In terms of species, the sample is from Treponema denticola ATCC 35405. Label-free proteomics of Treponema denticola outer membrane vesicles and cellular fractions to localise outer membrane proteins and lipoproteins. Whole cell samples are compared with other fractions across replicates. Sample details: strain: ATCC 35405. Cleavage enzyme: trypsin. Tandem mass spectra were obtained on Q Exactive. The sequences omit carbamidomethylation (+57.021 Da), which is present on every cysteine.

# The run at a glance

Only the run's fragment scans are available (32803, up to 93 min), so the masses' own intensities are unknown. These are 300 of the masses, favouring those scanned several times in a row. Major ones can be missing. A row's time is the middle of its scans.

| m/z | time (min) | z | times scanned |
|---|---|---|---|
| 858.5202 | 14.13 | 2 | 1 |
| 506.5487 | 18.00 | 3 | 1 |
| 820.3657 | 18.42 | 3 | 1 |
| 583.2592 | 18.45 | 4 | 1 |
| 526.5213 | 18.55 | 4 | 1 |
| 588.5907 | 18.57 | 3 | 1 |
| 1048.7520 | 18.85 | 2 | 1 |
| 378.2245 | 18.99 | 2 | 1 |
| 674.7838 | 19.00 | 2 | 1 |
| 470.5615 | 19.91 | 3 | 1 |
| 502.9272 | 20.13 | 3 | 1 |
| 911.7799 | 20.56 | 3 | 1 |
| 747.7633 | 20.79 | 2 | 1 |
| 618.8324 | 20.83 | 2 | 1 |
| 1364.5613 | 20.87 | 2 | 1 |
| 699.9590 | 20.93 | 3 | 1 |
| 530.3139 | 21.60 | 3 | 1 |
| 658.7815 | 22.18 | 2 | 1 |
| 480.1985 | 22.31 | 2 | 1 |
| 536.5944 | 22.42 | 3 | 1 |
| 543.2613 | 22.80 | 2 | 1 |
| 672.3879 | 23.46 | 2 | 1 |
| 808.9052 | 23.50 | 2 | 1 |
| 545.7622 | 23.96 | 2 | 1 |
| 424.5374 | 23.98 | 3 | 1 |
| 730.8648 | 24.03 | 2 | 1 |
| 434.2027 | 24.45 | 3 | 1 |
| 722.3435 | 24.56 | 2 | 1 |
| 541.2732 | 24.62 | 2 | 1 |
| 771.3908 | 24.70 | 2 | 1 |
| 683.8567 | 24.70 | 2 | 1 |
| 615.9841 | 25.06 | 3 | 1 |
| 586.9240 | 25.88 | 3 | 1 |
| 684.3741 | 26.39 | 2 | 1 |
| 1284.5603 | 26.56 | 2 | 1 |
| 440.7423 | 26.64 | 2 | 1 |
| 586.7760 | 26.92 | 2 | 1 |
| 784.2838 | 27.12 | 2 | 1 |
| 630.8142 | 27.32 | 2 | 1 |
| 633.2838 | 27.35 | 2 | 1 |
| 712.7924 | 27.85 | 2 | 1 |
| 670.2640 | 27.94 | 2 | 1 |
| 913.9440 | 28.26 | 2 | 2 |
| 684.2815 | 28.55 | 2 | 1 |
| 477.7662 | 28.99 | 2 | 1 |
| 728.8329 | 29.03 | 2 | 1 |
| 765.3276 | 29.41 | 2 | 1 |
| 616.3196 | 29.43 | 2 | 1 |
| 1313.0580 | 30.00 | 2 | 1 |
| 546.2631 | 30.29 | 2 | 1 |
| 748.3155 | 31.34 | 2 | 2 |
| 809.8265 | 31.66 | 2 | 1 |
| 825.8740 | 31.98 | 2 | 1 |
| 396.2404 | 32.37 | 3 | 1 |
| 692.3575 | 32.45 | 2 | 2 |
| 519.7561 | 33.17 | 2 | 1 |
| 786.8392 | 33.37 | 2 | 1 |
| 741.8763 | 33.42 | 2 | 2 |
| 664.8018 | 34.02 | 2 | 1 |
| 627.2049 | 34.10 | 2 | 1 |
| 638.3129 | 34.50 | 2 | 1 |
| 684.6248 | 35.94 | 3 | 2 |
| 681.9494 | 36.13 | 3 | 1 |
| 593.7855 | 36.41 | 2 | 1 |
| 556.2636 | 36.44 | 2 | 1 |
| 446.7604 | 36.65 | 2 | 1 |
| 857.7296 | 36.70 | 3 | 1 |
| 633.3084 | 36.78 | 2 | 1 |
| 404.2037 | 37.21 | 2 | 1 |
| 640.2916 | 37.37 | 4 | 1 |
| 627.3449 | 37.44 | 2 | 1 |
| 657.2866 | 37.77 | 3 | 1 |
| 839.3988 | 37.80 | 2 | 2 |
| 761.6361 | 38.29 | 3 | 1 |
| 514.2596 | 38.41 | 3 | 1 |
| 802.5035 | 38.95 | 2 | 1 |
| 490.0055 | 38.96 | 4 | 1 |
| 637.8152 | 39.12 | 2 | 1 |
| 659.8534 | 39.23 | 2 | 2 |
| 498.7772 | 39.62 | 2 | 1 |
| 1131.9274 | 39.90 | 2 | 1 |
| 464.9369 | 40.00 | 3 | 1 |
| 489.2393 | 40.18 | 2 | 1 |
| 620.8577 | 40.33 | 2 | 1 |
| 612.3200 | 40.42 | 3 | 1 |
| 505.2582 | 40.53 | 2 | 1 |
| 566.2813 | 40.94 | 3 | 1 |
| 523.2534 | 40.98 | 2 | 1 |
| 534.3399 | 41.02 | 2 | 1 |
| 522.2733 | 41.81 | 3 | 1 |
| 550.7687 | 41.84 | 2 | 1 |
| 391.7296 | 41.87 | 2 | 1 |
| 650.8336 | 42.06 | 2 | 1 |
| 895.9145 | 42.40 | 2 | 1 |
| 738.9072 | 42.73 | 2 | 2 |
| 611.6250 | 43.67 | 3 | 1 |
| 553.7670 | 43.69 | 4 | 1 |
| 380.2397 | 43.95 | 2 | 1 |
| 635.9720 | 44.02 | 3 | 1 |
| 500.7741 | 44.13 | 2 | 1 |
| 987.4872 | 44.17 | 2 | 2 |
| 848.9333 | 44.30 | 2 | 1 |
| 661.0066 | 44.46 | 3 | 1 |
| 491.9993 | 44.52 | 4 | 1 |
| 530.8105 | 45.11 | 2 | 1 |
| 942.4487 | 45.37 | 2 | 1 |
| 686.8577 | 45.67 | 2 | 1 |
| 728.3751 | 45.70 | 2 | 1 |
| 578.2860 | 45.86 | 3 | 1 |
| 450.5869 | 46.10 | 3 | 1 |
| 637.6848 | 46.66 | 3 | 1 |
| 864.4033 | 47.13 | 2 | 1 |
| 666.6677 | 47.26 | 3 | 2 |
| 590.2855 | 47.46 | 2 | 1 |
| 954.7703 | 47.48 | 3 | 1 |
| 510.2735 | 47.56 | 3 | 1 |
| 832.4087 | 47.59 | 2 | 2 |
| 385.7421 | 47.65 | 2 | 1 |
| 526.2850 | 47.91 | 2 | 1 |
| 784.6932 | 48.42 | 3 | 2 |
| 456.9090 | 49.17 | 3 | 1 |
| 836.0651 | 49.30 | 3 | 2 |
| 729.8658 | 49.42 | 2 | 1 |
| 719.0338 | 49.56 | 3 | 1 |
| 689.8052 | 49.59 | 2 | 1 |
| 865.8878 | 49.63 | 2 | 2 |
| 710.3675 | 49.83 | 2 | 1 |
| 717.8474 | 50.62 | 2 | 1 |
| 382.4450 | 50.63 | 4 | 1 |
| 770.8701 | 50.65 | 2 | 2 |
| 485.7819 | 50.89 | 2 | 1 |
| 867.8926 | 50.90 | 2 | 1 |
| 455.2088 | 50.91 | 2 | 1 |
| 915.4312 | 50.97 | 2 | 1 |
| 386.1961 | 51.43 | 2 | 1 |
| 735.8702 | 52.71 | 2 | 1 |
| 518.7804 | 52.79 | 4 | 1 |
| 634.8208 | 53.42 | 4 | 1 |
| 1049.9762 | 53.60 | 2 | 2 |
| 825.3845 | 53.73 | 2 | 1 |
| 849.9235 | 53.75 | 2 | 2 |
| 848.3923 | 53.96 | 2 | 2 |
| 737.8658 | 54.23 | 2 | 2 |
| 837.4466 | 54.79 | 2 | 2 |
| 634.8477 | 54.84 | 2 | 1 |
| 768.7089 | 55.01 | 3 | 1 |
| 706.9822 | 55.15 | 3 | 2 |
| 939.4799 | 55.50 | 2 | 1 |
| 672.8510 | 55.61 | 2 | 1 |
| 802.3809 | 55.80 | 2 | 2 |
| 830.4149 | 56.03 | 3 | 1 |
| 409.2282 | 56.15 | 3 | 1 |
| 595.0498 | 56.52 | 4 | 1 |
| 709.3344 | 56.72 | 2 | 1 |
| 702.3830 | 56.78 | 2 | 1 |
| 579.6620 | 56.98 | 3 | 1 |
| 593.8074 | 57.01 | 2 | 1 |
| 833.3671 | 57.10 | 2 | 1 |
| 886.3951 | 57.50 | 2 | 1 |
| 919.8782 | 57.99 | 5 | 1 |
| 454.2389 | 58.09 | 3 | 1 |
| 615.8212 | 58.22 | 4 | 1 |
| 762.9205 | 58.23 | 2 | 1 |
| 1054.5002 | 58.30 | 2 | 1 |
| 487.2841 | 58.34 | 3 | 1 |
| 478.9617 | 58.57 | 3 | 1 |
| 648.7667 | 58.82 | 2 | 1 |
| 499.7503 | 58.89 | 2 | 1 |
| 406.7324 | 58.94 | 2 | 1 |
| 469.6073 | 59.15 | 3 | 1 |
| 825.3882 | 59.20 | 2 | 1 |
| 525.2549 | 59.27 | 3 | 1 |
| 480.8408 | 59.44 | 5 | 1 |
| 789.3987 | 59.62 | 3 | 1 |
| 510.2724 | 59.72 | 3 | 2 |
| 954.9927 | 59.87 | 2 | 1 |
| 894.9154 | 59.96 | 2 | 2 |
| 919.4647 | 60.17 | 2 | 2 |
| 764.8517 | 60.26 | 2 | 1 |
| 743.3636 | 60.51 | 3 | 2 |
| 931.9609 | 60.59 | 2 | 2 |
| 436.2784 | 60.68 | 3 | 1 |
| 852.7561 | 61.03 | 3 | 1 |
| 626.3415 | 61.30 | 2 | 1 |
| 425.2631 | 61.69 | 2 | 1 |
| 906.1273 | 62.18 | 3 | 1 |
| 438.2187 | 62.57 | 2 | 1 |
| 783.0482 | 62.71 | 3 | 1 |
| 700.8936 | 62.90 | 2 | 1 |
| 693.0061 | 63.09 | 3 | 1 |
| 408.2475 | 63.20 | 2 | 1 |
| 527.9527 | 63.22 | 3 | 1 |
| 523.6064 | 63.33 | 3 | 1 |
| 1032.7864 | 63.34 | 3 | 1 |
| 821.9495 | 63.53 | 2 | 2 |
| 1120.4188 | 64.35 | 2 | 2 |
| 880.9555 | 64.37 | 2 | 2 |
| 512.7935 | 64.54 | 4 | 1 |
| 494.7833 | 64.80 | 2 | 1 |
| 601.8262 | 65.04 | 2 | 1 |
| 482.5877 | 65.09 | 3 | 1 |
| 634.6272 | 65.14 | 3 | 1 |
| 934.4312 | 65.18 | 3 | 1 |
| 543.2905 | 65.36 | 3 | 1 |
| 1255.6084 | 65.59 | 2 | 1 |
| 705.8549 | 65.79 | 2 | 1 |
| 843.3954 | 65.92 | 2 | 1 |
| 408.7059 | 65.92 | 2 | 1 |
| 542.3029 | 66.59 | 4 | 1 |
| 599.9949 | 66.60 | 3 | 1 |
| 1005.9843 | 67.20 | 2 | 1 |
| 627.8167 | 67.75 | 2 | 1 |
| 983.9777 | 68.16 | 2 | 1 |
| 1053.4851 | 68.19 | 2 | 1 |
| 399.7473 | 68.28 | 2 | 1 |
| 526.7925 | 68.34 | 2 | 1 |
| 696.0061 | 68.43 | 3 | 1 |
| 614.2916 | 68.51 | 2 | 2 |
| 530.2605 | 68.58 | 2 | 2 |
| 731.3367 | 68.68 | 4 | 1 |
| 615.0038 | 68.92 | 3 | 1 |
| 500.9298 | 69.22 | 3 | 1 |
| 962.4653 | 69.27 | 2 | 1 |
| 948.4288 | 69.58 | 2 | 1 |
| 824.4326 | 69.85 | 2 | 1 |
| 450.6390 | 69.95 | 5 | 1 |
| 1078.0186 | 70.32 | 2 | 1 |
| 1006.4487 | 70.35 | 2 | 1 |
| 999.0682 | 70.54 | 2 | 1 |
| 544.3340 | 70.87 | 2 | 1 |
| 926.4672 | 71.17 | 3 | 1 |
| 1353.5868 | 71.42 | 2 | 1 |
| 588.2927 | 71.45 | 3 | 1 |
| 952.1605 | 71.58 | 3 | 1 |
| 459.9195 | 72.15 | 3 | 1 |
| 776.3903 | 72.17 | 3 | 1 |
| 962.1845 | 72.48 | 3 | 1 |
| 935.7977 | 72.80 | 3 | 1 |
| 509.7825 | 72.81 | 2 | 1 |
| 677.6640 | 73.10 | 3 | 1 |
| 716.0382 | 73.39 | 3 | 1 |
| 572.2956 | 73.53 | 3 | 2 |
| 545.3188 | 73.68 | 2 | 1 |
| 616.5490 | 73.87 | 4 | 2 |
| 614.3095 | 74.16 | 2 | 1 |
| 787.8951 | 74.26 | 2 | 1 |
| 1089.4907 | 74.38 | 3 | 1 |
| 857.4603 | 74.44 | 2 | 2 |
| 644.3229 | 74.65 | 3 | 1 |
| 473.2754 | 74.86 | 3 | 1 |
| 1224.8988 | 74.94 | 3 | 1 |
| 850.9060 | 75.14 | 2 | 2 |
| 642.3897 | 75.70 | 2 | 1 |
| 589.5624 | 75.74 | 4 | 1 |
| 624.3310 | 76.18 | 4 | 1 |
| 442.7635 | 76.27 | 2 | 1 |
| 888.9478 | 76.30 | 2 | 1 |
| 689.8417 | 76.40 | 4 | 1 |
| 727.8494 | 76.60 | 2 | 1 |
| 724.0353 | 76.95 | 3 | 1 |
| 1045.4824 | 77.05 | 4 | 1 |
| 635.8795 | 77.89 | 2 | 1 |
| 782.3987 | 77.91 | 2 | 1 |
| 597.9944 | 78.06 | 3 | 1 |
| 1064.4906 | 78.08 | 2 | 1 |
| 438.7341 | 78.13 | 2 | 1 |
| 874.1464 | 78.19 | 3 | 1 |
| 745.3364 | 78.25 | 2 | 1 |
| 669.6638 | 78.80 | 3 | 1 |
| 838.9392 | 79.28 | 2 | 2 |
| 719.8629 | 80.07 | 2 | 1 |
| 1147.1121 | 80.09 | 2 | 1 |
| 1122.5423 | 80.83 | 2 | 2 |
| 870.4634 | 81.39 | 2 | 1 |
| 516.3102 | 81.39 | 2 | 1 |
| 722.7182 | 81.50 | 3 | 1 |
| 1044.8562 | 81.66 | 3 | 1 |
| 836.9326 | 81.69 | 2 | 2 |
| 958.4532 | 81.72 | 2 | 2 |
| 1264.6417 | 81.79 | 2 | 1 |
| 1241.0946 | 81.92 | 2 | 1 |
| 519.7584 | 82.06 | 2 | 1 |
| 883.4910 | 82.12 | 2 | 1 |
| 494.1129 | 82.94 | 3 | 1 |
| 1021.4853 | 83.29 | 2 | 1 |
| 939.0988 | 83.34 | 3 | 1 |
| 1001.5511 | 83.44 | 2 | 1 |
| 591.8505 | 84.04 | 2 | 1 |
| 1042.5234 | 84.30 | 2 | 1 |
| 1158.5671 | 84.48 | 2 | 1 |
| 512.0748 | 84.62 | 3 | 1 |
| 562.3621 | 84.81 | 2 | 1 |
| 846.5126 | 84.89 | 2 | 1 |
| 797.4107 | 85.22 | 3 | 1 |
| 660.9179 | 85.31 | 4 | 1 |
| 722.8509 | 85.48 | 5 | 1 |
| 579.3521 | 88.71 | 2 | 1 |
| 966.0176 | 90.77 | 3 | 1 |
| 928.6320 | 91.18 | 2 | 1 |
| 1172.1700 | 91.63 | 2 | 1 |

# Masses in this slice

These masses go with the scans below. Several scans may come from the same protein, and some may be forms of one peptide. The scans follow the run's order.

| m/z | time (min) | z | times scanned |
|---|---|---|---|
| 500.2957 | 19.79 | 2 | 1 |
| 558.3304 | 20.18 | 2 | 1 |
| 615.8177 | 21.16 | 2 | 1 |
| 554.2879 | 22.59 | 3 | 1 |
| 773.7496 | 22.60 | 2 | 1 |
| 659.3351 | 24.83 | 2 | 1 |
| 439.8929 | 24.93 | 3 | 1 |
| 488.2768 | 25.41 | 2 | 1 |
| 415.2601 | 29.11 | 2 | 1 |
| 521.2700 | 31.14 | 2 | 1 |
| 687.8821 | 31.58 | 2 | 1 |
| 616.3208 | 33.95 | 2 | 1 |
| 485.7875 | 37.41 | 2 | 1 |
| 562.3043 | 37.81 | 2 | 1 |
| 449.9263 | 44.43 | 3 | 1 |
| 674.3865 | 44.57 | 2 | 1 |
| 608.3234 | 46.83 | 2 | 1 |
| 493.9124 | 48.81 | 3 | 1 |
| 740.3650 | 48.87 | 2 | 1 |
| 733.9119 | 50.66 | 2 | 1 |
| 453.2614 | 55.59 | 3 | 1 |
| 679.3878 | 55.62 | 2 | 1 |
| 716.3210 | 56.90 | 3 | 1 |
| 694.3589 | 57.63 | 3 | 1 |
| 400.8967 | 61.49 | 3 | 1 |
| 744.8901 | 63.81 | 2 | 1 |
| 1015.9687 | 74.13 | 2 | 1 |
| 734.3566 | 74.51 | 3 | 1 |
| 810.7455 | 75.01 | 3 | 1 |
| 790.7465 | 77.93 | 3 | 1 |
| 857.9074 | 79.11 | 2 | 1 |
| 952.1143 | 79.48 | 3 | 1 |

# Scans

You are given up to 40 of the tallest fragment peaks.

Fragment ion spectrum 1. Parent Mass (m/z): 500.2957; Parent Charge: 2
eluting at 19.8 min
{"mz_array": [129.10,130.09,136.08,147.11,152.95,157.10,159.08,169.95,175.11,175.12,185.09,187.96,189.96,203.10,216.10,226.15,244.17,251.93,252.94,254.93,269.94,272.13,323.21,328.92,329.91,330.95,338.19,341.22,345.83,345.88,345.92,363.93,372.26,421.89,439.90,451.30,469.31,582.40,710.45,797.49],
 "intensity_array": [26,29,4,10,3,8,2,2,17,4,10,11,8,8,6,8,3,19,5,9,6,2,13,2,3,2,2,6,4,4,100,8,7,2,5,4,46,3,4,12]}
Suggested sequence: TTSGALPPKK (high)
Protein: TIGR03545 family protein (TDE_1580, Q73MC9)
Labelled peaks:
* 129.10 = y1-18
* 130.09 = y1-17
* 147.11 = y1
* 175.11 = a2
* 185.09 = b2-18
* 203.10 = b2
* 216.10 = SGA internal
* 272.13 = b3-18
* 323.21 = PPK internal
* 372.26 = y3
* 451.30 = y4-18
* 469.31 = y4
* 582.40 = y5
* 710.45 = y7
* 797.49 = y8

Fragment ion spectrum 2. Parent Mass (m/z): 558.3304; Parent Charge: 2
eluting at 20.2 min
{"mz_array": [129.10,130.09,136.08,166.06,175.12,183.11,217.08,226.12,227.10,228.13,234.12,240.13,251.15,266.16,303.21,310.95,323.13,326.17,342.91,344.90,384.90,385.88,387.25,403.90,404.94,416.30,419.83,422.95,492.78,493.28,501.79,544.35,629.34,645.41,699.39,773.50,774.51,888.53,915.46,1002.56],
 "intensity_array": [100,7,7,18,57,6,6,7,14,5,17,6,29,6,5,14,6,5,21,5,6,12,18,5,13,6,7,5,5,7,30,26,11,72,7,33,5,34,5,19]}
Suggested sequence: INDKTQLKR (very high)
Protein: TIGR03545 family protein (TDE_1580, Q73MC9)
Labelled peaks:
* 175.12 = y1
* 228.13 = b2
* 303.21 = y2
* 387.25 = y6^2+
* 416.30 = y3
* 492.78 = y8-18^2+
* 493.28 = y8-17^2+
* 501.79 = y8^2+
* 544.35 = y4
* 645.41 = y5
* 773.50 = y6
* 888.53 = y7
* 1002.56 = y8

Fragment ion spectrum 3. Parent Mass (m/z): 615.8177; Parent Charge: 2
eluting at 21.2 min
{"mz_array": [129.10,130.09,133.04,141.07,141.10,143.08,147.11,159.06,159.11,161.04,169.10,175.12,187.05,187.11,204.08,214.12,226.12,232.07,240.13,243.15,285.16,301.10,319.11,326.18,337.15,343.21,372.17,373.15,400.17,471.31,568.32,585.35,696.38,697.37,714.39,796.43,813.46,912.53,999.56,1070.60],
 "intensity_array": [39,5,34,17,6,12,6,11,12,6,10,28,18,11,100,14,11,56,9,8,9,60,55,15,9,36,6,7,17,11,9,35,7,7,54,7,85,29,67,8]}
Suggested sequence: CASVVENKPAR (very high)
Protein: Uncharacterized protein (TDE_0570, Q73Q73)
Labelled peaks:
* 133.04 = a1
* 141.10 = PA-28 internal
* 159.11 = SV-28 internal
* 169.10 = PA internal
* 175.12 = y1
* 187.11 = SV internal
* 204.08 = a2
* 232.07 = b2
* 243.15 = NK internal
* 301.10 = b3-18
* 319.11 = b3
* 326.18 = y3-17
* 343.21 = y3
* 400.17 = b4-18
* 471.31 = y4
* 568.32 = y5-17
* 585.35 = y5
* 696.38 = y6-18
* 697.37 = y6-17
* 714.39 = y6
* 796.43 = y7-17
* 813.46 = y7
* 912.53 = y8
* 999.56 = y9
* 1070.60 = y10

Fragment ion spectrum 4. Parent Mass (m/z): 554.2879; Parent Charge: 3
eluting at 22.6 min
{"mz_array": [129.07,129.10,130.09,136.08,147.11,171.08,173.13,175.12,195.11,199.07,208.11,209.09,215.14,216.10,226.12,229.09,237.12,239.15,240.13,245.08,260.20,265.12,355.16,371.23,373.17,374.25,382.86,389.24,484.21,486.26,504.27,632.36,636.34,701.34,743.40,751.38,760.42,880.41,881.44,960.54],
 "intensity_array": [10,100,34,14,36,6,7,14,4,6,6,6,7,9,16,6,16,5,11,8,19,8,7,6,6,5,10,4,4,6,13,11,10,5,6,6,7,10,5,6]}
Suggested sequence: TNKNNESLQKDEIK (very high)
Protein: TIGR03545 family protein (TDE_1580, Q73MC9)
Labelled peaks:
* 129.10 = y1-18
* 130.09 = y1-17
* 147.11 = y1
* 199.07 = b2-17
* 216.10 = b2
* 260.20 = y2
* 355.16 = KDE-18 internal
* 371.23 = y3-18
* 373.17 = KDE internal
* 389.24 = y3
* 486.26 = y4-18
* 504.27 = y4
* 632.36 = y5
* 701.34 = b12^2+
* 743.40 = y6-17
* 760.42 = y6
* 960.54 = y8

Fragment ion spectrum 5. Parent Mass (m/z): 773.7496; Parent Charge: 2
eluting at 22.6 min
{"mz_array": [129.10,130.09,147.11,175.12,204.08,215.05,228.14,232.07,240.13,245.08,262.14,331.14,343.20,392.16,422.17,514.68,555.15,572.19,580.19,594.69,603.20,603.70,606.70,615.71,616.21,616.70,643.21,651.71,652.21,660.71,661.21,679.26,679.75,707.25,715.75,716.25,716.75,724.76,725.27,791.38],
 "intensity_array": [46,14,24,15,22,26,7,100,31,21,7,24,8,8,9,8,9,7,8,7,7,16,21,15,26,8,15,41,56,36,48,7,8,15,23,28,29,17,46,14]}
Suggested sequence: unknown

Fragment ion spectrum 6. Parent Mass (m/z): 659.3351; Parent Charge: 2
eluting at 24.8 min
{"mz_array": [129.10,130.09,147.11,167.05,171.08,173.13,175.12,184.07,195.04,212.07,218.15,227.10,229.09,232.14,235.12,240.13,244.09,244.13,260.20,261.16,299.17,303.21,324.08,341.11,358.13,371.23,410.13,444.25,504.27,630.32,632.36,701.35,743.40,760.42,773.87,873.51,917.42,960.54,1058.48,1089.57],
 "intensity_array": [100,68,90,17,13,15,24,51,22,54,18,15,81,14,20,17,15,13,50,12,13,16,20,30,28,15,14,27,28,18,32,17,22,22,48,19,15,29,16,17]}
Relative to scan 4, the neutral mass is about 343.19 Da lighter. Recurring here: that scan's y1, y2, y4, y5, y6 and y8.
Suggested sequence: NNESLQKDEIK (very high)
Protein: TIGR03545 family protein (TDE_1580, Q73MC9)
Labelled peaks:
* 129.10 = y1-18
* 130.09 = y1-17
* 147.11 = y1
* 212.07 = b2-17
* 229.09 = b2
* 244.09 = NE internal
* 244.13 = KD internal
* 260.20 = y2
* 341.11 = b3-17
* 358.13 = b3
* 371.23 = y3-18
* 504.27 = y4
* 632.36 = y5
* 743.40 = y6-17
* 760.42 = y6
* 873.51 = y7
* 960.54 = y8
* 1058.48 = b9
* 1089.57 = y9

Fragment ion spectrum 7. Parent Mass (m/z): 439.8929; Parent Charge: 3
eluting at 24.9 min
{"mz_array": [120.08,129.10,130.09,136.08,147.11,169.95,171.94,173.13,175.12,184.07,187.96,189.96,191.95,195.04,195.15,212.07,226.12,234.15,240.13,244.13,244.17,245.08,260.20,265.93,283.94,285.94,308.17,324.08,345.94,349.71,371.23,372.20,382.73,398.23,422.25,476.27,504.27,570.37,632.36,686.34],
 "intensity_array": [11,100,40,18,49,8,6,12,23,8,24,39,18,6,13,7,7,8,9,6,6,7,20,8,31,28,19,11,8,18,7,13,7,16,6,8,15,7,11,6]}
The same neutral mass as scan 6, at another charge and at about the same time. The peaks in common include scan 6's y1, y2, y4 and y5.
Suggested sequence: NNESLQKDEIK (high)
Protein: TIGR03545 family protein (TDE_1580, Q73MC9)
Labelled peaks:
* 129.10 = y1-18
* 130.09 = y1-17
* 147.11 = y1
* 212.07 = b2-17
* 260.20 = y2
* 308.17 = y5-17^2+
* 371.23 = y3-18
* 372.20 = y6-17^2+
* 504.27 = y4
* 632.36 = y5

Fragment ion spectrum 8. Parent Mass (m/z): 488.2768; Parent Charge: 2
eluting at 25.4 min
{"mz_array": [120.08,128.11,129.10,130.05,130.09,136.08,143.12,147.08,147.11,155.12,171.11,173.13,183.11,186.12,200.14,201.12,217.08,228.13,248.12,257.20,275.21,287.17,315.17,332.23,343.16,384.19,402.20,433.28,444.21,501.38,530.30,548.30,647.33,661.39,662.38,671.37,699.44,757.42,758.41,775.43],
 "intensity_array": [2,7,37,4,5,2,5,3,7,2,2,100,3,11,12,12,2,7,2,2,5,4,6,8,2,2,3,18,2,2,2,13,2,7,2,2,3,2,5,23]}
Suggested sequence: SINIDTGKK (very high)
Protein: TIGR03545 family protein (TDE_1580, Q73MC9)
Labelled peaks:
* 129.10 = y1-18
* 130.09 = y1-17
* 147.11 = y1
* 173.13 = a2
* 183.11 = b2-18
* 186.12 = GK internal
* 200.14 = IN-28 internal
* 201.12 = b2
* 217.08 = DT internal
* 228.13 = IN internal
* 257.20 = y2-18
* 275.21 = y2
* 287.17 = a3
* 315.17 = b3
* 332.23 = y3
* 343.16 = NID internal
* 402.20 = DTGK internal
* 433.28 = y4
* 444.21 = NIDT internal
* 530.30 = y5-18
* 548.30 = y5
* 661.39 = y6
* 757.42 = y7-18
* 758.41 = y7-17
* 775.43 = y7

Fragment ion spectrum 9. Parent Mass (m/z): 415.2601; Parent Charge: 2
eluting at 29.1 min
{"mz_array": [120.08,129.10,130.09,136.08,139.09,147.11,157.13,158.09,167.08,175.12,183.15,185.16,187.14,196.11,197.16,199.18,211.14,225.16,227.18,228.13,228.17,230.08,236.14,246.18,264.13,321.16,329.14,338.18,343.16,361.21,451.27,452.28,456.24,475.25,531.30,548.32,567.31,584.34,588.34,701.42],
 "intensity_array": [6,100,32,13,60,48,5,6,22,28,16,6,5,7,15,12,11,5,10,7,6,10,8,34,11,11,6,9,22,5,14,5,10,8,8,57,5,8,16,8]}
Suggested sequence: KLLNDVK (very high)
Protein: TIGR03545 family protein (TDE_1580, Q73MC9)
Labelled peaks:
* 129.10 = y1-18
* 130.09 = y1-17
* 147.11 = y1
* 225.16 = b2-17
* 228.17 = y2-18
* 246.18 = y2
* 329.14 = NDV internal
* 343.16 = LND internal
* 361.21 = y3
* 456.24 = LLND internal
* 475.25 = y4
* 567.31 = b5-17
* 584.34 = b5
* 588.34 = y5
* 701.42 = y6

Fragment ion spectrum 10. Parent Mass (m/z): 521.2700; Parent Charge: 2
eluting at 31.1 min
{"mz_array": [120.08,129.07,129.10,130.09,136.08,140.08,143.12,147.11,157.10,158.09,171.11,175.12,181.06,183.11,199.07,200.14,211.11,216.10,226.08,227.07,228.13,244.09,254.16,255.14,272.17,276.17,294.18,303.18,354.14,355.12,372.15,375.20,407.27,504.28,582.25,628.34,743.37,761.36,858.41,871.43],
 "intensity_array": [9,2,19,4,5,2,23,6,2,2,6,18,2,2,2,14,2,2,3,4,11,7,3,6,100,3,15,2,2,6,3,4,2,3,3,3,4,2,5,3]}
Suggested sequence: AVQDQIDPR (very high)
Protein: TIGR03545 family protein (TDE_1580, Q73MC9)
Labelled peaks:
* 143.12 = a2
* 158.09 = y1-17
* 171.11 = b2
* 175.12 = y1
* 200.14 = VQ-28 internal
* 216.10 = QD-28 internal
* 228.13 = VQ internal
* 244.09 = QD internal
* 254.16 = y2-18
* 255.14 = y2-17
* 272.17 = y2
* 372.15 = QDQ internal
* 628.34 = y5
* 743.37 = y6
* 871.43 = y7

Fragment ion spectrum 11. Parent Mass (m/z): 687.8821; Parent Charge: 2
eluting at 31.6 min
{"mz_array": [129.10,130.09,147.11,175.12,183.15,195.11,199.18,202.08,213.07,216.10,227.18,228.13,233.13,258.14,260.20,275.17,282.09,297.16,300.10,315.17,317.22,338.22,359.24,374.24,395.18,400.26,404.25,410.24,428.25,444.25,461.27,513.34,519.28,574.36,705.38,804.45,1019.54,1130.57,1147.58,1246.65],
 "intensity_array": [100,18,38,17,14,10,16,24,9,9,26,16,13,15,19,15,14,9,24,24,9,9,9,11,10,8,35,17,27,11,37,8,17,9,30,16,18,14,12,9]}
Suggested sequence: KVQSQVSVDSGLK (very high)
Protein: TIGR03545 family protein (TDE_1580, Q73MC9)
Labelled peaks:
* 129.10 = y1-18
* 130.09 = y1-17
* 147.11 = y1
* 258.14 = SGL internal
* 260.20 = y2
* 297.16 = VQS-18 internal
* 315.17 = VQS internal
* 317.22 = y3
* 338.22 = b3-18
* 404.25 = y4
* 519.28 = y5
* 705.38 = y7
* 804.45 = y8
* 1019.54 = y10
* 1130.57 = y11-17
* 1246.65 = y12

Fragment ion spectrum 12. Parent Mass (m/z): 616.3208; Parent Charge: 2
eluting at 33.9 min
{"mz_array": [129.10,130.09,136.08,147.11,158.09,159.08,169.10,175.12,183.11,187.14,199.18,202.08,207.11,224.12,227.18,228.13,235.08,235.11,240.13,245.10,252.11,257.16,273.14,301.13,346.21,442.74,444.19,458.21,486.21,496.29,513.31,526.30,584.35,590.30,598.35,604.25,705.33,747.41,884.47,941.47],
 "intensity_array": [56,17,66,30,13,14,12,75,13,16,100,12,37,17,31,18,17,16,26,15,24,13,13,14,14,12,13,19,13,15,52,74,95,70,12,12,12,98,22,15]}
Suggested sequence: IINSVDPM[Oxidation]AQK (very high)
Protein: TIGR03545 family protein (TDE_1580, Q73MC9)
Labelled peaks:
* 129.10 = y1-18
* 130.09 = y1-17
* 147.11 = y1
* 199.18 = a2
* 227.18 = b2
* 257.16 = y2-18
* 346.21 = y3
* 444.19 = PM[Oxidation]AQ internal
* 526.30 = y5-64
* 590.30 = y5
* 705.33 = y6
* 941.47 = y9-64

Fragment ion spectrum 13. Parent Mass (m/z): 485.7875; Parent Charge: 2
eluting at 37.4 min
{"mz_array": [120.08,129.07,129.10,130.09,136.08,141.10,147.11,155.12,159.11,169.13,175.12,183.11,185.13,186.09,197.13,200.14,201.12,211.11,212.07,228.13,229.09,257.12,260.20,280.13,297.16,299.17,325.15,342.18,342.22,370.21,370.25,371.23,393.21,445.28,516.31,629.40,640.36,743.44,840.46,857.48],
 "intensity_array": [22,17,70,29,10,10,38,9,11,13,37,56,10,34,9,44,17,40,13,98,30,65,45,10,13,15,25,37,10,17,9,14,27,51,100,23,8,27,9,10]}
Suggested sequence: LNNIAGQIK (very high)
Protein: TIGR03545 family protein (TDE_1580, Q73MC9)
Labelled peaks:
* 129.07 = AG internal
* 129.10 = y1-18
* 130.09 = y1-17
* 147.11 = y1
* 185.13 = IA internal
* 186.09 = GQ internal
* 200.14 = a2
* 211.11 = b2-17
* 228.13 = b2
* 229.09 = NN internal
* 257.12 = AGQ internal
* 260.20 = y2
* 299.17 = NIA internal
* 325.15 = b3-17
* 342.18 = b3
* 370.21 = IAGQ internal
* 370.25 = y3-18
* 371.23 = y3-17
* 445.28 = y4
* 516.31 = y5
* 629.40 = y6
* 743.44 = y7
* 840.46 = y8-17
* 857.48 = y8

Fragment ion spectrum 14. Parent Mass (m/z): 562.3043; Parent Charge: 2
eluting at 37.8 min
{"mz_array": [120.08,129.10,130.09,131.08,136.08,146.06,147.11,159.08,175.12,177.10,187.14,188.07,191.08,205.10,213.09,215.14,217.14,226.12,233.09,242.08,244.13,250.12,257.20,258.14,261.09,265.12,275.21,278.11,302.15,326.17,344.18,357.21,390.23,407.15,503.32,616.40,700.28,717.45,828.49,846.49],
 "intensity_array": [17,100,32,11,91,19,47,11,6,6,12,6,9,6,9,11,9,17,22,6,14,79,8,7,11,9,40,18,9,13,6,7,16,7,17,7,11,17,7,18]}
Suggested sequence: NYETILDKK (very high)
Protein: TIGR03545 family protein (TDE_1580, Q73MC9)
Labelled peaks:
* 129.10 = y1-18
* 130.09 = y1-17
* 136.08 = imm Y
* 147.11 = y1
* 187.14 = TI-28 internal
* 215.14 = TI internal
* 244.13 = DK internal
* 250.12 = a2
* 257.20 = y2-18
* 261.09 = b2-17
* 275.21 = y2
* 278.11 = b2
* 326.17 = ETI-18 internal
* 344.18 = ETI internal
* 357.21 = LDK internal
* 390.23 = y3
* 407.15 = b3
* 503.32 = y4
* 616.40 = y5
* 717.45 = y6
* 828.49 = y7-18
* 846.49 = y7

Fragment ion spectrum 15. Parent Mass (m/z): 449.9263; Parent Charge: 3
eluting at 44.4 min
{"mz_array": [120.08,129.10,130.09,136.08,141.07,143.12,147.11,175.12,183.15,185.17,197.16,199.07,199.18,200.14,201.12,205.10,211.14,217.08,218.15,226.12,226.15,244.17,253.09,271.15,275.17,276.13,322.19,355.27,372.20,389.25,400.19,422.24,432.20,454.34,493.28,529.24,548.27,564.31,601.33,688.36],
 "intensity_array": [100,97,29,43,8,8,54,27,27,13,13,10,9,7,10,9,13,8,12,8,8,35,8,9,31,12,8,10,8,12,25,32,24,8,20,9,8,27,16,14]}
Suggested sequence: KIIVGGSEAAFGAK (very high)
Protein: TIGR03545 family protein (TDE_1580, Q73MC9)
Labelled peaks:
* 120.08 = imm F
* 129.10 = y1-18
* 130.09 = y1-17
* 147.11 = y1
* 199.07 = SE-18 internal
* 200.14 = y2-18
* 201.12 = y2-17
* 205.10 = FG internal
* 217.08 = SE internal
* 218.15 = y2
* 275.17 = y3
* 276.13 = AFG internal
* 355.27 = b3
* 422.24 = y4
* 454.34 = b4
* 493.28 = y5
* 564.31 = y6
* 601.33 = b13^2+

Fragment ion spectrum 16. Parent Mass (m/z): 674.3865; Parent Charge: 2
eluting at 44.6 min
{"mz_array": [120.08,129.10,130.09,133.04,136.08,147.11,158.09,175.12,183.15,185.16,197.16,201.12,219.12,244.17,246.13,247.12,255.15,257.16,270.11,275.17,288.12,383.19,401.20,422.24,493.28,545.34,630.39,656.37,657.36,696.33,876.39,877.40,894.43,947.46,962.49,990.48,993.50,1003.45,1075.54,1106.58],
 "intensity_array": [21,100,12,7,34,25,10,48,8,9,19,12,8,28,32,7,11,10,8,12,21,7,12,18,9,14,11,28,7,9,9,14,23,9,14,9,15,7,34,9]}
The same neutral mass as scan 15, in a different charge state and at about the same time. Recurring here: scan 15's y1, y3, y4 and y5.
Suggested sequence: KIIVGGSEAAFGAK (very high)
Protein: TIGR03545 family protein (TDE_1580, Q73MC9)
Labelled peaks:
* 120.08 = imm F
* 129.10 = y1-18
* 130.09 = y1-17
* 147.11 = y1
* 201.12 = y2-17
* 270.11 = SEA-18 internal
* 275.17 = y3
* 288.12 = SEA internal
* 422.24 = y4
* 493.28 = y5
* 877.40 = y10-17
* 894.43 = y10
* 993.50 = y11
* 1106.58 = y12

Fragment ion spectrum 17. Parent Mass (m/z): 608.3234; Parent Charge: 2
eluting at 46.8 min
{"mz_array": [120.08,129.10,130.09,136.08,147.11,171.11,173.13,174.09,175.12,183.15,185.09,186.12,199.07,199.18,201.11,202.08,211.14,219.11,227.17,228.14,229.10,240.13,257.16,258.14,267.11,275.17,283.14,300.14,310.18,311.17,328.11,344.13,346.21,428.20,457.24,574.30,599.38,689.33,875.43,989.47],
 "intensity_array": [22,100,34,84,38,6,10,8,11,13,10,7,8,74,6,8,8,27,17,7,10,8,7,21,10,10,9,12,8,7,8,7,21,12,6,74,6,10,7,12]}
Compared with scan 12, this peptide measures about 15.99 Da lighter. The peaks in common include scan 12's b2, y1 and y3. Shifted by that mass: scan 12's y5 to 574.30, y6 to 689.33.
Suggested sequence: IINSVDPMAQK (very high)
Protein: TIGR03545 family protein (TDE_1580, Q73MC9)
Labelled peaks:
* 129.10 = y1-18
* 130.09 = y1-17
* 147.11 = y1
* 199.18 = a2
* 201.11 = PM-28 internal
* 202.08 = NS internal
* 227.17 = b2
* 228.14 = IN internal
* 229.10 = PM internal
* 257.16 = y2-18
* 258.14 = y2-17
* 275.17 = y2
* 300.14 = PMA internal
* 344.13 = DPM internal
* 346.21 = y3
* 428.20 = PMAQ internal
* 574.30 = y5
* 689.33 = y6
* 875.43 = y8
* 989.47 = y9

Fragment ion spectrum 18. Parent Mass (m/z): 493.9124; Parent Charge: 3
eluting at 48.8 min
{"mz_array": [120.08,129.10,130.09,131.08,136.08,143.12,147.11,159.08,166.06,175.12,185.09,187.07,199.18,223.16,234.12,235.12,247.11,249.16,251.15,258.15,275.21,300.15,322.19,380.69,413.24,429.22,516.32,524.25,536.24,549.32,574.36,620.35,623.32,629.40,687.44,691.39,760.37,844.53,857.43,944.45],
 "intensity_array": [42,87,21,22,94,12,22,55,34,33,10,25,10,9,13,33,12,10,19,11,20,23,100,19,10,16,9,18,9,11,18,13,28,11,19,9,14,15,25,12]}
Suggested sequence: TGLYTSPHVSDFR (very high)
Protein: Dihydrofolate synthase/folylpolyglutamate synthase (TDE_1084, Q73NR8)
Labelled peaks:
* 120.08 = imm F
* 131.08 = a2
* 136.08 = imm Y
* 159.08 = b2
* 175.12 = y1
* 185.09 = SP internal
* 235.12 = PH internal
* 322.19 = y2
* 380.69 = y6^2+
* 429.22 = b8^2+
* 524.25 = y4
* 536.24 = PHVSD internal
* 760.37 = y6
* 944.45 = y8
Probably co-isolated: DALIDAIKK (2+), giving y1 147.11, b2 187.07, y2 275.21, b3 300.15, b4 413.24, y5 574.36, y6 687.44

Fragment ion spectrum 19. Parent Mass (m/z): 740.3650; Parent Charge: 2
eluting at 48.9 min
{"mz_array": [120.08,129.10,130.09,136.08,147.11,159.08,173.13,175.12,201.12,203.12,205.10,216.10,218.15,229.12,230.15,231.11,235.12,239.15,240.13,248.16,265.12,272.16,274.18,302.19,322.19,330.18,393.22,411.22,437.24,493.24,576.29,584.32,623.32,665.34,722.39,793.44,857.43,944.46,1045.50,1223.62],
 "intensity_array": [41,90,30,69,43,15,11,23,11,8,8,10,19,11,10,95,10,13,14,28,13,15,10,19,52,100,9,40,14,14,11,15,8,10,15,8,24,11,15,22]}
The same neutral mass as scan 18, at another charge and at about the same time. Recurring here: that scan's b2, y1, y2 and y8.
Suggested sequence: TGLYTSPHVSDFR (very high)
Protein: Dihydrofolate synthase/folylpolyglutamate synthase (TDE_1084, Q73NR8)
Labelled peaks:
* 120.08 = imm F
* 136.08 = imm Y
* 159.08 = b2
* 175.12 = y1
* 272.16 = b3
* 322.19 = y2
* 944.46 = y8
* 1045.50 = y9

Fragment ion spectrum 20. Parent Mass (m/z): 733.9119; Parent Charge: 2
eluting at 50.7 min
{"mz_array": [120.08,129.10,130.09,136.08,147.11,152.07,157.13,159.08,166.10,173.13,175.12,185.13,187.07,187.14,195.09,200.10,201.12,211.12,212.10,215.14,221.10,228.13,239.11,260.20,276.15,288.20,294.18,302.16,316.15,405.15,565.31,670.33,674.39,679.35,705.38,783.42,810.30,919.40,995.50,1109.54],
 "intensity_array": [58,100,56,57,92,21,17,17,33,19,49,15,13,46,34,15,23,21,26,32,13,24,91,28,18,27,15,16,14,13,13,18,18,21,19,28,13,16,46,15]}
Suggested sequence: HTVNLNINAGTALK at M+1 (high)
Protein: Uncharacterized protein (TDE_0570, Q73Q73)
Labelled peaks:
* 129.10 = y1-18
* 130.09 = y1-17
* 147.11 = y1
* 211.12 = a2
* 221.10 = b2-18
* 239.11 = b2
* 260.20 = y2
* 565.31 = b5
* 674.39 = y7
* 679.35 = b6

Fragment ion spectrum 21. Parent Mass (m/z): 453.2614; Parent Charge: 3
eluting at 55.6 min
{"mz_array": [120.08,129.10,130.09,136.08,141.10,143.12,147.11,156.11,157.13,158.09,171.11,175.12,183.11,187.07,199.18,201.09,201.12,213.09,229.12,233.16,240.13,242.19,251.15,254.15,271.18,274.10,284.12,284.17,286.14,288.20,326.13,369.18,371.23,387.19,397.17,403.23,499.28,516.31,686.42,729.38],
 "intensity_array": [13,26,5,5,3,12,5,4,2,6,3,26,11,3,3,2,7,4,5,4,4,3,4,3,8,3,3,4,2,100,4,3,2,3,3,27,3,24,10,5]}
Suggested sequence: LKETAEGIIDLR (very high)
Protein: TIGR03545 family protein (TDE_1580, Q73MC9)
Labelled peaks:
* 143.12 = GI-28 internal
* 158.09 = y1-17
* 171.11 = GI internal
* 175.12 = y1
* 187.07 = EG internal
* 201.09 = AE internal
* 201.12 = ID-28 internal
* 229.12 = ID internal
* 242.19 = b2
* 271.18 = y2-17
* 288.20 = y2
* 371.23 = b3
* 403.23 = y3
* 499.28 = y4-17
* 516.31 = y4
* 686.42 = y6
* 729.38 = b7

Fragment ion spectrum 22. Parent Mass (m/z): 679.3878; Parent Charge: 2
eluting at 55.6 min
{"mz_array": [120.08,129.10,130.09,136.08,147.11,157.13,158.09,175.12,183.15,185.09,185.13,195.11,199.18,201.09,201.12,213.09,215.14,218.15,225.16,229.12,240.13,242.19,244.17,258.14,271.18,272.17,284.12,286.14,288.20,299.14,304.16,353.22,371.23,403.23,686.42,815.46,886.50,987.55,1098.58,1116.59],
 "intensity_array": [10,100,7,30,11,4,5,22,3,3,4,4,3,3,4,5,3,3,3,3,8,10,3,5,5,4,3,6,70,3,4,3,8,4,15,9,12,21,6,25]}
The same neutral mass as scan 21, at another charge and at about the same time. The peaks in common include that scan's b2, b3, y1, y2, y3 and y6.
Suggested sequence: LKETAEGIIDLR (very high)
Protein: TIGR03545 family protein (TDE_1580, Q73MC9)
Labelled peaks:
* 158.09 = y1-17
* 175.12 = y1
* 201.09 = AE internal
* 201.12 = ID-28 internal
* 225.16 = b2-17
* 229.12 = ID internal
* 240.13 = KE-18 internal
* 242.19 = b2
* 258.14 = KE internal
* 271.18 = y2-17
* 288.20 = y2
* 353.22 = b3-18
* 371.23 = b3
* 403.23 = y3
* 686.42 = y6
* 815.46 = y7
* 886.50 = y8
* 987.55 = y9
* 1098.58 = y10-18
* 1116.59 = y10

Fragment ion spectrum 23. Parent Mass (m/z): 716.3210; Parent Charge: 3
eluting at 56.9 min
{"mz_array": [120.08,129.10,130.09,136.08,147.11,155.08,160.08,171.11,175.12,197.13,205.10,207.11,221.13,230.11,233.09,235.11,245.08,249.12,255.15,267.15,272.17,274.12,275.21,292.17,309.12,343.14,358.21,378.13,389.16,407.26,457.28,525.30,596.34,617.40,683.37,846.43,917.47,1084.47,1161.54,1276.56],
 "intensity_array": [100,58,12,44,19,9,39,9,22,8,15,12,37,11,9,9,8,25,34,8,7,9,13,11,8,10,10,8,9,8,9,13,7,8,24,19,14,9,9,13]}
Suggested sequence: MTQAGSFFDDEAYSASYKK at M+1 (very high)
Protein: Dihydrofolate synthase/folylpolyglutamate synthase (TDE_1084, Q73NR8)
Labelled peaks:
* 120.08 = imm F
* 129.10 = y1-18
* 130.09 = y1-17
* 136.08 = imm Y
* 147.11 = y1
* 205.10 = a2
* 207.11 = SF-28 internal
* 230.11 = TQ internal
* 233.09 = b2
* 235.11 = SF internal
* 245.08 = DE internal
* 275.21 = y2
* 292.17 = YK internal
* 343.14 = b3-18
* 378.13 = FDD internal
* 525.30 = y4
* 596.34 = y5
* 683.37 = y6
* 846.43 = y7
* 917.47 = y8
* 1161.54 = y10
* 1276.56 = y11

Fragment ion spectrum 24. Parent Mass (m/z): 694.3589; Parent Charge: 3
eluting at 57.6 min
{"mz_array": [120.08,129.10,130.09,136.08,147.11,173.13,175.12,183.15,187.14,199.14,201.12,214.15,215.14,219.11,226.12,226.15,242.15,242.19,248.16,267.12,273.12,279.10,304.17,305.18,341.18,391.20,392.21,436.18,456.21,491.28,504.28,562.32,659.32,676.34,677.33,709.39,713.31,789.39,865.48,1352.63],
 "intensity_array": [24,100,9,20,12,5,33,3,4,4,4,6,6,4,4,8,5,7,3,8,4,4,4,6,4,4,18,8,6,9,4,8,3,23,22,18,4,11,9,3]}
Suggested sequence: LKFDPKDDEQGVFAVSGTK (very high)
Protein: Uncharacterized protein (TDE_0570, Q73Q73)
Labelled peaks:
* 120.08 = imm F
* 129.10 = y1-18
* 130.09 = y1-17
* 147.11 = y1
* 242.19 = b2
* 248.16 = y2
* 304.17 = GVF internal
* 305.18 = y3
* 341.18 = DPK internal
* 391.20 = KFD internal
* 392.21 = y4
* 456.21 = DPKD internal
* 491.28 = y5
* 504.28 = b4
* 562.32 = y6
* 709.39 = y7
* 713.31 = PKDDEQ internal
* 789.39 = y15^2+
* 865.48 = y9
* 1352.63 = y13

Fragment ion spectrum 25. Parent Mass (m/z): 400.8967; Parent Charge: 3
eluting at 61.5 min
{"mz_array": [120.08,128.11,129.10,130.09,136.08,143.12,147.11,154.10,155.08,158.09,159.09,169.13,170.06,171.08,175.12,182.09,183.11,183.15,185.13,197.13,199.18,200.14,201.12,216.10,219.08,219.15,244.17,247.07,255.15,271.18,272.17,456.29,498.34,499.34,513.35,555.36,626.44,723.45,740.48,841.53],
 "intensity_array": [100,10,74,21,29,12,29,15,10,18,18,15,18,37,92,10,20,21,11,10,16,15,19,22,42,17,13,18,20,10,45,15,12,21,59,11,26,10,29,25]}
Suggested sequence: LDMTNILKPR (very high)
Protein: Dihydrofolate synthase/folylpolyglutamate synthase (TDE_1084, Q73NR8)
Labelled peaks:
* 158.09 = y1-17
* 175.12 = y1
* 201.12 = a2
* 255.15 = y2-17
* 272.17 = y2
* 513.35 = y4
* 626.44 = y5
* 723.45 = y6-17
* 740.48 = y6
* 841.53 = y7

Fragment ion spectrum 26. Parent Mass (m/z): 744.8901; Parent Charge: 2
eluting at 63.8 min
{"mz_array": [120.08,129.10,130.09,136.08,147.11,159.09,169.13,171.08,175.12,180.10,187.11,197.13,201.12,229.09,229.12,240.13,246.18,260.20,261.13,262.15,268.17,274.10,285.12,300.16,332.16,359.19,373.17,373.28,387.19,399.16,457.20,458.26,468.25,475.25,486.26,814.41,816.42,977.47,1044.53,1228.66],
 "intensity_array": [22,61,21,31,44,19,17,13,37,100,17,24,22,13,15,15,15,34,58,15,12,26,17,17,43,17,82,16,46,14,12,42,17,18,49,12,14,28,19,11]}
Suggested sequence: LM[Oxidation]AIDINNINDVK (very high)
Protein: TIGR03545 family protein (TDE_1580, Q73MC9)
Labelled peaks:
* 129.10 = y1-18
* 130.09 = y1-17
* 147.11 = y1
* 197.13 = b2-64
* 246.18 = y2
* 261.13 = b2
* 268.17 = b3-64
* 300.16 = AID internal
* 332.16 = b3
* 457.20 = DINN internal
* 475.25 = y4
* 816.42 = y7
* 1044.53 = y9
* 1228.66 = y11

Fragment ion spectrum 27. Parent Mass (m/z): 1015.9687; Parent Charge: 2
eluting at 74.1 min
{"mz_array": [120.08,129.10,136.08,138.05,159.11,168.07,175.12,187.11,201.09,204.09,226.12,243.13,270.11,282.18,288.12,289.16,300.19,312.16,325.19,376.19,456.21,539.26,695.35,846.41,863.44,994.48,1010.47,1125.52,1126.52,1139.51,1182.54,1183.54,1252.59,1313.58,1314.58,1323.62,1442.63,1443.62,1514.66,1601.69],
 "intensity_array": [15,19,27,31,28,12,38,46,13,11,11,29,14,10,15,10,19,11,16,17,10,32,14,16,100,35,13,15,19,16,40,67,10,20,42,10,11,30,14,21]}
Suggested sequence: FVAENM[Oxidation]AIEGFTWNTER (high)
Protein: TIGR03545 family protein (TDE_1580, Q73MC9)
Labelled peaks:
* 120.08 = imm F
* 175.12 = y1
* 1010.47 = y8
* 1139.51 = y9
* 1252.59 = y10
* 1323.62 = y11

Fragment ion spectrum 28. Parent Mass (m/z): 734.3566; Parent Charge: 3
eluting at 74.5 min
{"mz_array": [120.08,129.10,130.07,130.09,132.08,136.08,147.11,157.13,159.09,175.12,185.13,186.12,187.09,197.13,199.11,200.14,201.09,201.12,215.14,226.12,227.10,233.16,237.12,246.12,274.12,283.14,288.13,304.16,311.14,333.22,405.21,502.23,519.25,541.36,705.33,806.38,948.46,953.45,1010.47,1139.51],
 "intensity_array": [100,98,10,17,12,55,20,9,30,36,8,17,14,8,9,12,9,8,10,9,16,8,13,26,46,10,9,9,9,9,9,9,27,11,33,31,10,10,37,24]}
Suggested sequence: GKFVAENMAIEGFTWNTER at M+1 (very high)
Protein: TIGR03545 family protein (TDE_1580, Q73MC9)
Labelled peaks:
* 120.08 = imm F
* 157.13 = AI-28 internal
* 159.09 = imm W
* 175.12 = y1
* 185.13 = AI internal
* 186.12 = b2
* 201.09 = AE internal
* 288.13 = TW internal
* 304.16 = y2
* 405.21 = y3
* 502.23 = y4-17
* 519.25 = y4
* 705.33 = y5
* 806.38 = y6
* 948.46 = b9
* 953.45 = y7
* 1010.47 = y8
* 1139.51 = y9

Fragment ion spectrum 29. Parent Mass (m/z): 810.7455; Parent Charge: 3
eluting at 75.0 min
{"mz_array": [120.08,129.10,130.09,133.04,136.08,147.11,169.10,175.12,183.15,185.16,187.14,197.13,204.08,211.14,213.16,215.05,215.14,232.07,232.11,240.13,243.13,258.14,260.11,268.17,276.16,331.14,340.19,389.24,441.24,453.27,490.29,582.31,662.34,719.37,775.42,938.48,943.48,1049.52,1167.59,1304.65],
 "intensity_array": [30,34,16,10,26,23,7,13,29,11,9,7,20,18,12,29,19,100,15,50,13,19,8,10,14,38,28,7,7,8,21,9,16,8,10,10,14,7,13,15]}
Suggested sequence: ACVLTPIELEHTQYLGDTLEK (very high)
Protein: Dihydrofolate synthase/folylpolyglutamate synthase (TDE_1084, Q73NR8)
Labelled peaks:
* 129.10 = y1-18
* 130.09 = y1-17
* 133.04 = imm C(cam)
* 136.08 = imm Y
* 147.11 = y1
* 183.15 = PI-28 internal
* 185.16 = VL-28 internal
* 187.14 = LT-28 internal
* 197.13 = LT-18 internal
* 204.08 = a2
* 211.14 = PI internal
* 213.16 = VL internal
* 215.14 = LT internal
* 232.07 = b2
* 232.11 = CV-28 internal
* 243.13 = IE internal
* 258.14 = y2-18
* 260.11 = CV internal
* 276.16 = y2
* 331.14 = b3
* 340.19 = PIE internal
* 389.24 = y3
* 441.24 = TPIE internal
* 453.27 = PIEL internal
* 490.29 = y4
* 582.31 = PIELE internal
* 662.34 = y6
* 719.37 = PIELEH internal
* 775.42 = y7
* 938.48 = y8
* 943.48 = y16^2+
* 1049.52 = y9-17
* 1167.59 = y10
* 1304.65 = y11

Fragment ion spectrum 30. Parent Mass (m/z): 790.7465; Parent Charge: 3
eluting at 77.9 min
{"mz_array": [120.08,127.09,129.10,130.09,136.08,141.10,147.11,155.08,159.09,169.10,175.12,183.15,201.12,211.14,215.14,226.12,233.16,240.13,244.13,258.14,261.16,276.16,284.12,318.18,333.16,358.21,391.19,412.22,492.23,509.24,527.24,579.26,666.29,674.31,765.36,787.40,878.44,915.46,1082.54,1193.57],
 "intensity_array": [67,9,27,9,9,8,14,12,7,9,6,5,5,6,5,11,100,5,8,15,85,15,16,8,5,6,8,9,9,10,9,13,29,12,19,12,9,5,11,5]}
Suggested sequence: IFIPADKDFIQGFIVSSTDEK (very high)
Protein: TIGR03545 family protein (TDE_1580, Q73MC9)
Labelled peaks:
* 120.08 = imm F
* 129.10 = y1-18
* 130.09 = y1-17
* 141.10 = PA-28 internal
* 147.11 = y1
* 169.10 = PA internal
* 183.15 = IP-28 internal
* 211.14 = IP internal
* 233.16 = a2
* 244.13 = DK internal
* 258.14 = y2-18
* 261.16 = b2
* 276.16 = y2
* 284.12 = PAD internal
* 318.18 = GFI internal
* 333.16 = QGF internal
* 358.21 = FIP internal
* 391.19 = y3
* 412.22 = PADK internal
* 492.23 = y4
* 527.24 = PADKD internal
* 579.26 = y5
* 666.29 = y6
* 674.31 = PADKDF internal
* 765.36 = y7
* 878.44 = y8
* 1082.54 = y10
* 1193.57 = y11-17

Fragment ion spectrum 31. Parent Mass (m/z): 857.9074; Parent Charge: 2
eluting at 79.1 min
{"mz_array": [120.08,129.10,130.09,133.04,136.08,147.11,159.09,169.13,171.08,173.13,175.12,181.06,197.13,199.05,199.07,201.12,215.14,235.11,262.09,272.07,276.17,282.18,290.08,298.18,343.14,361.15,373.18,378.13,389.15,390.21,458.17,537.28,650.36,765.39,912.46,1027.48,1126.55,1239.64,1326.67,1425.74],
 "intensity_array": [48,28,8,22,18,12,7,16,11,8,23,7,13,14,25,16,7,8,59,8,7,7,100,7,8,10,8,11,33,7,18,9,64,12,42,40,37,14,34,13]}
Suggested sequence: CEVSLVDFDLFNTR (very high)
Protein: TIGR03545 family protein (TDE_1580, Q73MC9)
Labelled peaks:
* 120.08 = imm F
* 133.04 = a1
* 173.13 = SL-28 internal
* 175.12 = y1
* 201.12 = SL internal
* 262.09 = a2
* 272.07 = b2-18
* 276.17 = y2
* 290.08 = b2
* 361.15 = a3
* 373.18 = y3-17
* 378.13 = DFD internal
* 389.15 = b3
* 390.21 = y3
* 458.17 = b4-18
* 537.28 = y4
* 650.36 = y5
* 765.39 = y6
* 912.46 = y7
* 1027.48 = y8
* 1126.55 = y9
* 1239.64 = y10
* 1326.67 = y11
* 1425.74 = y12

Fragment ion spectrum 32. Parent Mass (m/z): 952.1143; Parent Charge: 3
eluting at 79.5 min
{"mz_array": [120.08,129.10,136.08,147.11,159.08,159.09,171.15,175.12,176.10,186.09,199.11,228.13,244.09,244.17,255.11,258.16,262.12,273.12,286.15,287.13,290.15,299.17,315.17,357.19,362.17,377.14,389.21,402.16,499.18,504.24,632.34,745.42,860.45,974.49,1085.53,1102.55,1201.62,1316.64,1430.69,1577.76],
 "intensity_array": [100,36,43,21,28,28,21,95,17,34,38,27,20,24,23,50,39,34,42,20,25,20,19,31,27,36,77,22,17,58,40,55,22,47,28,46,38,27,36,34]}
Suggested sequence: TGQDDFNLANSLFNDVQNDIKDVDR at M+1 (high)
Protein: TIGR03545 family protein (TDE_1580, Q73MC9)
Labelled peaks:
* 120.08 = imm F
* 159.08 = b2
* 175.12 = y1
* 186.09 = GQ internal
* 228.13 = NL internal
* 244.09 = QD internal
* 262.12 = FN internal
* 273.12 = y2-17
* 287.13 = b3
* 290.15 = y2
* 299.17 = NLA internal
* 315.17 = NSL internal
* 377.14 = DFN internal
* 389.21 = y3
* 402.16 = b4
* 499.18 = b5-18
* 504.24 = y4
* 632.34 = y5
* 745.42 = y6
* 860.45 = y7
* 974.49 = y8
* 1085.53 = y9-17
* 1102.55 = y9
* 1201.62 = y10
* 1316.64 = y11
* 1430.69 = y12
* 1577.76 = y13

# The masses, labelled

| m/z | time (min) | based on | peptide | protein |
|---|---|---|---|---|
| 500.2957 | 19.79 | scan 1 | TTSGALPPKK | TIGR03545 family protein (Q73MC9) |
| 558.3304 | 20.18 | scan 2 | INDKTQLKR | TIGR03545 family protein (Q73MC9) |
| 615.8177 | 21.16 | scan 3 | CASVVENKPAR | Uncharacterized protein (Q73Q73) |
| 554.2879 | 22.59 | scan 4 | TNKNNESLQKDEIK | TIGR03545 family protein (Q73MC9) |
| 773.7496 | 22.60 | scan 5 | unassigned | - |
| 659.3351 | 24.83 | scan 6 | NNESLQKDEIK | TIGR03545 family protein (Q73MC9) |
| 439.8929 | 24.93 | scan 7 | NNESLQKDEIK | TIGR03545 family protein (Q73MC9) |
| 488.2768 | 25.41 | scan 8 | SINIDTGKK | TIGR03545 family protein (Q73MC9) |
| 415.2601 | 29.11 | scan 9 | KLLNDVK | TIGR03545 family protein (Q73MC9) |
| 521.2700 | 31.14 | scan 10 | AVQDQIDPR | TIGR03545 family protein (Q73MC9) |
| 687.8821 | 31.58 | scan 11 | KVQSQVSVDSGLK | TIGR03545 family protein (Q73MC9) |
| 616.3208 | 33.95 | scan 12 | IINSVDPM[Oxidation]AQK | TIGR03545 family protein (Q73MC9) |
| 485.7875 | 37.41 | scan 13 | LNNIAGQIK | TIGR03545 family protein (Q73MC9) |
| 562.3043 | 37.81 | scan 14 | NYETILDKK | TIGR03545 family protein (Q73MC9) |
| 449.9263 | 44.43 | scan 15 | KIIVGGSEAAFGAK | TIGR03545 family protein (Q73MC9) |
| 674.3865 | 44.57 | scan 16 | KIIVGGSEAAFGAK | TIGR03545 family protein (Q73MC9) |
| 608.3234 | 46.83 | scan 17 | IINSVDPMAQK | TIGR03545 family protein (Q73MC9) |
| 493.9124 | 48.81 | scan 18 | TGLYTSPHVSDFR | Dihydrofolate synthase/folylpolyglutamate synthase (Q73NR8) |
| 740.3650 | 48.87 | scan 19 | TGLYTSPHVSDFR | Dihydrofolate synthase/folylpolyglutamate synthase (Q73NR8) |
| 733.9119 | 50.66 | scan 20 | HTVNLNINAGTALK at M+1 | Uncharacterized protein (Q73Q73) |
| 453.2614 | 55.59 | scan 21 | LKETAEGIIDLR | TIGR03545 family protein (Q73MC9) |
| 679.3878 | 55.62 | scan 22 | LKETAEGIIDLR | TIGR03545 family protein (Q73MC9) |
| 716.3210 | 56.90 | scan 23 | MTQAGSFFDDEAYSASYKK at M+1 | Dihydrofolate synthase/folylpolyglutamate synthase (Q73NR8) |
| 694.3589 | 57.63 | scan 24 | LKFDPKDDEQGVFAVSGTK | Uncharacterized protein (Q73Q73) |
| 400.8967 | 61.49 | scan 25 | LDMTNILKPR | Dihydrofolate synthase/folylpolyglutamate synthase (Q73NR8) |
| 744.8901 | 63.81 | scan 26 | LM[Oxidation]AIDINNINDVK | TIGR03545 family protein (Q73MC9) |
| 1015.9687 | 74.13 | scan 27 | FVAENM[Oxidation]AIEGFTWNTER | TIGR03545 family protein (Q73MC9) |
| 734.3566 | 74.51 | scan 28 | GKFVAENMAIEGFTWNTER at M+1 | TIGR03545 family protein (Q73MC9) |
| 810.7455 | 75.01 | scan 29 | ACVLTPIELEHTQYLGDTLEK | Dihydrofolate synthase/folylpolyglutamate synthase (Q73NR8) |
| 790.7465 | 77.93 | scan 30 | IFIPADKDFIQGFIVSSTDEK | TIGR03545 family protein (Q73MC9) |
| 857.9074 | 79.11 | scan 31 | CEVSLVDFDLFNTR | TIGR03545 family protein (Q73MC9) |
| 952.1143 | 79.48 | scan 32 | TGQDDFNLANSLFNDVQNDIKDVDR at M+1 | TIGR03545 family protein (Q73MC9) |

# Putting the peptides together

- Scans 1, 2, 4, 6, 7, 8, 9, 10, 11, 12, 13, 14, 15, 16, 17, 21, 22, 26, 27, 28, 30, 31 and 32: 19 peptides of TIGR03545 family protein (TDE_1580, Q73MC9). These scans cover residues 2-15, 51-71, 84-92, 136-163, 199-227, 250-271, 290-300, 322-334, 349-373, 389-406, 522-533 and 694-709 of its 745 residues.
- Scans 3, 20 and 24: 3 peptides of Uncharacterized protein (TDE_0570, Q73Q73). These scans cover residues 97-110, 157-175 and 179-189 of its 235 residues.
- Scans 18, 19, 23, 25 and 29: 4 peptides of Dihydrofolate synthase/folylpolyglutamate synthase (TDE_1084, Q73NR8). These scans cover residues 73-85, 88-106 and 155-185 of its 450 residues.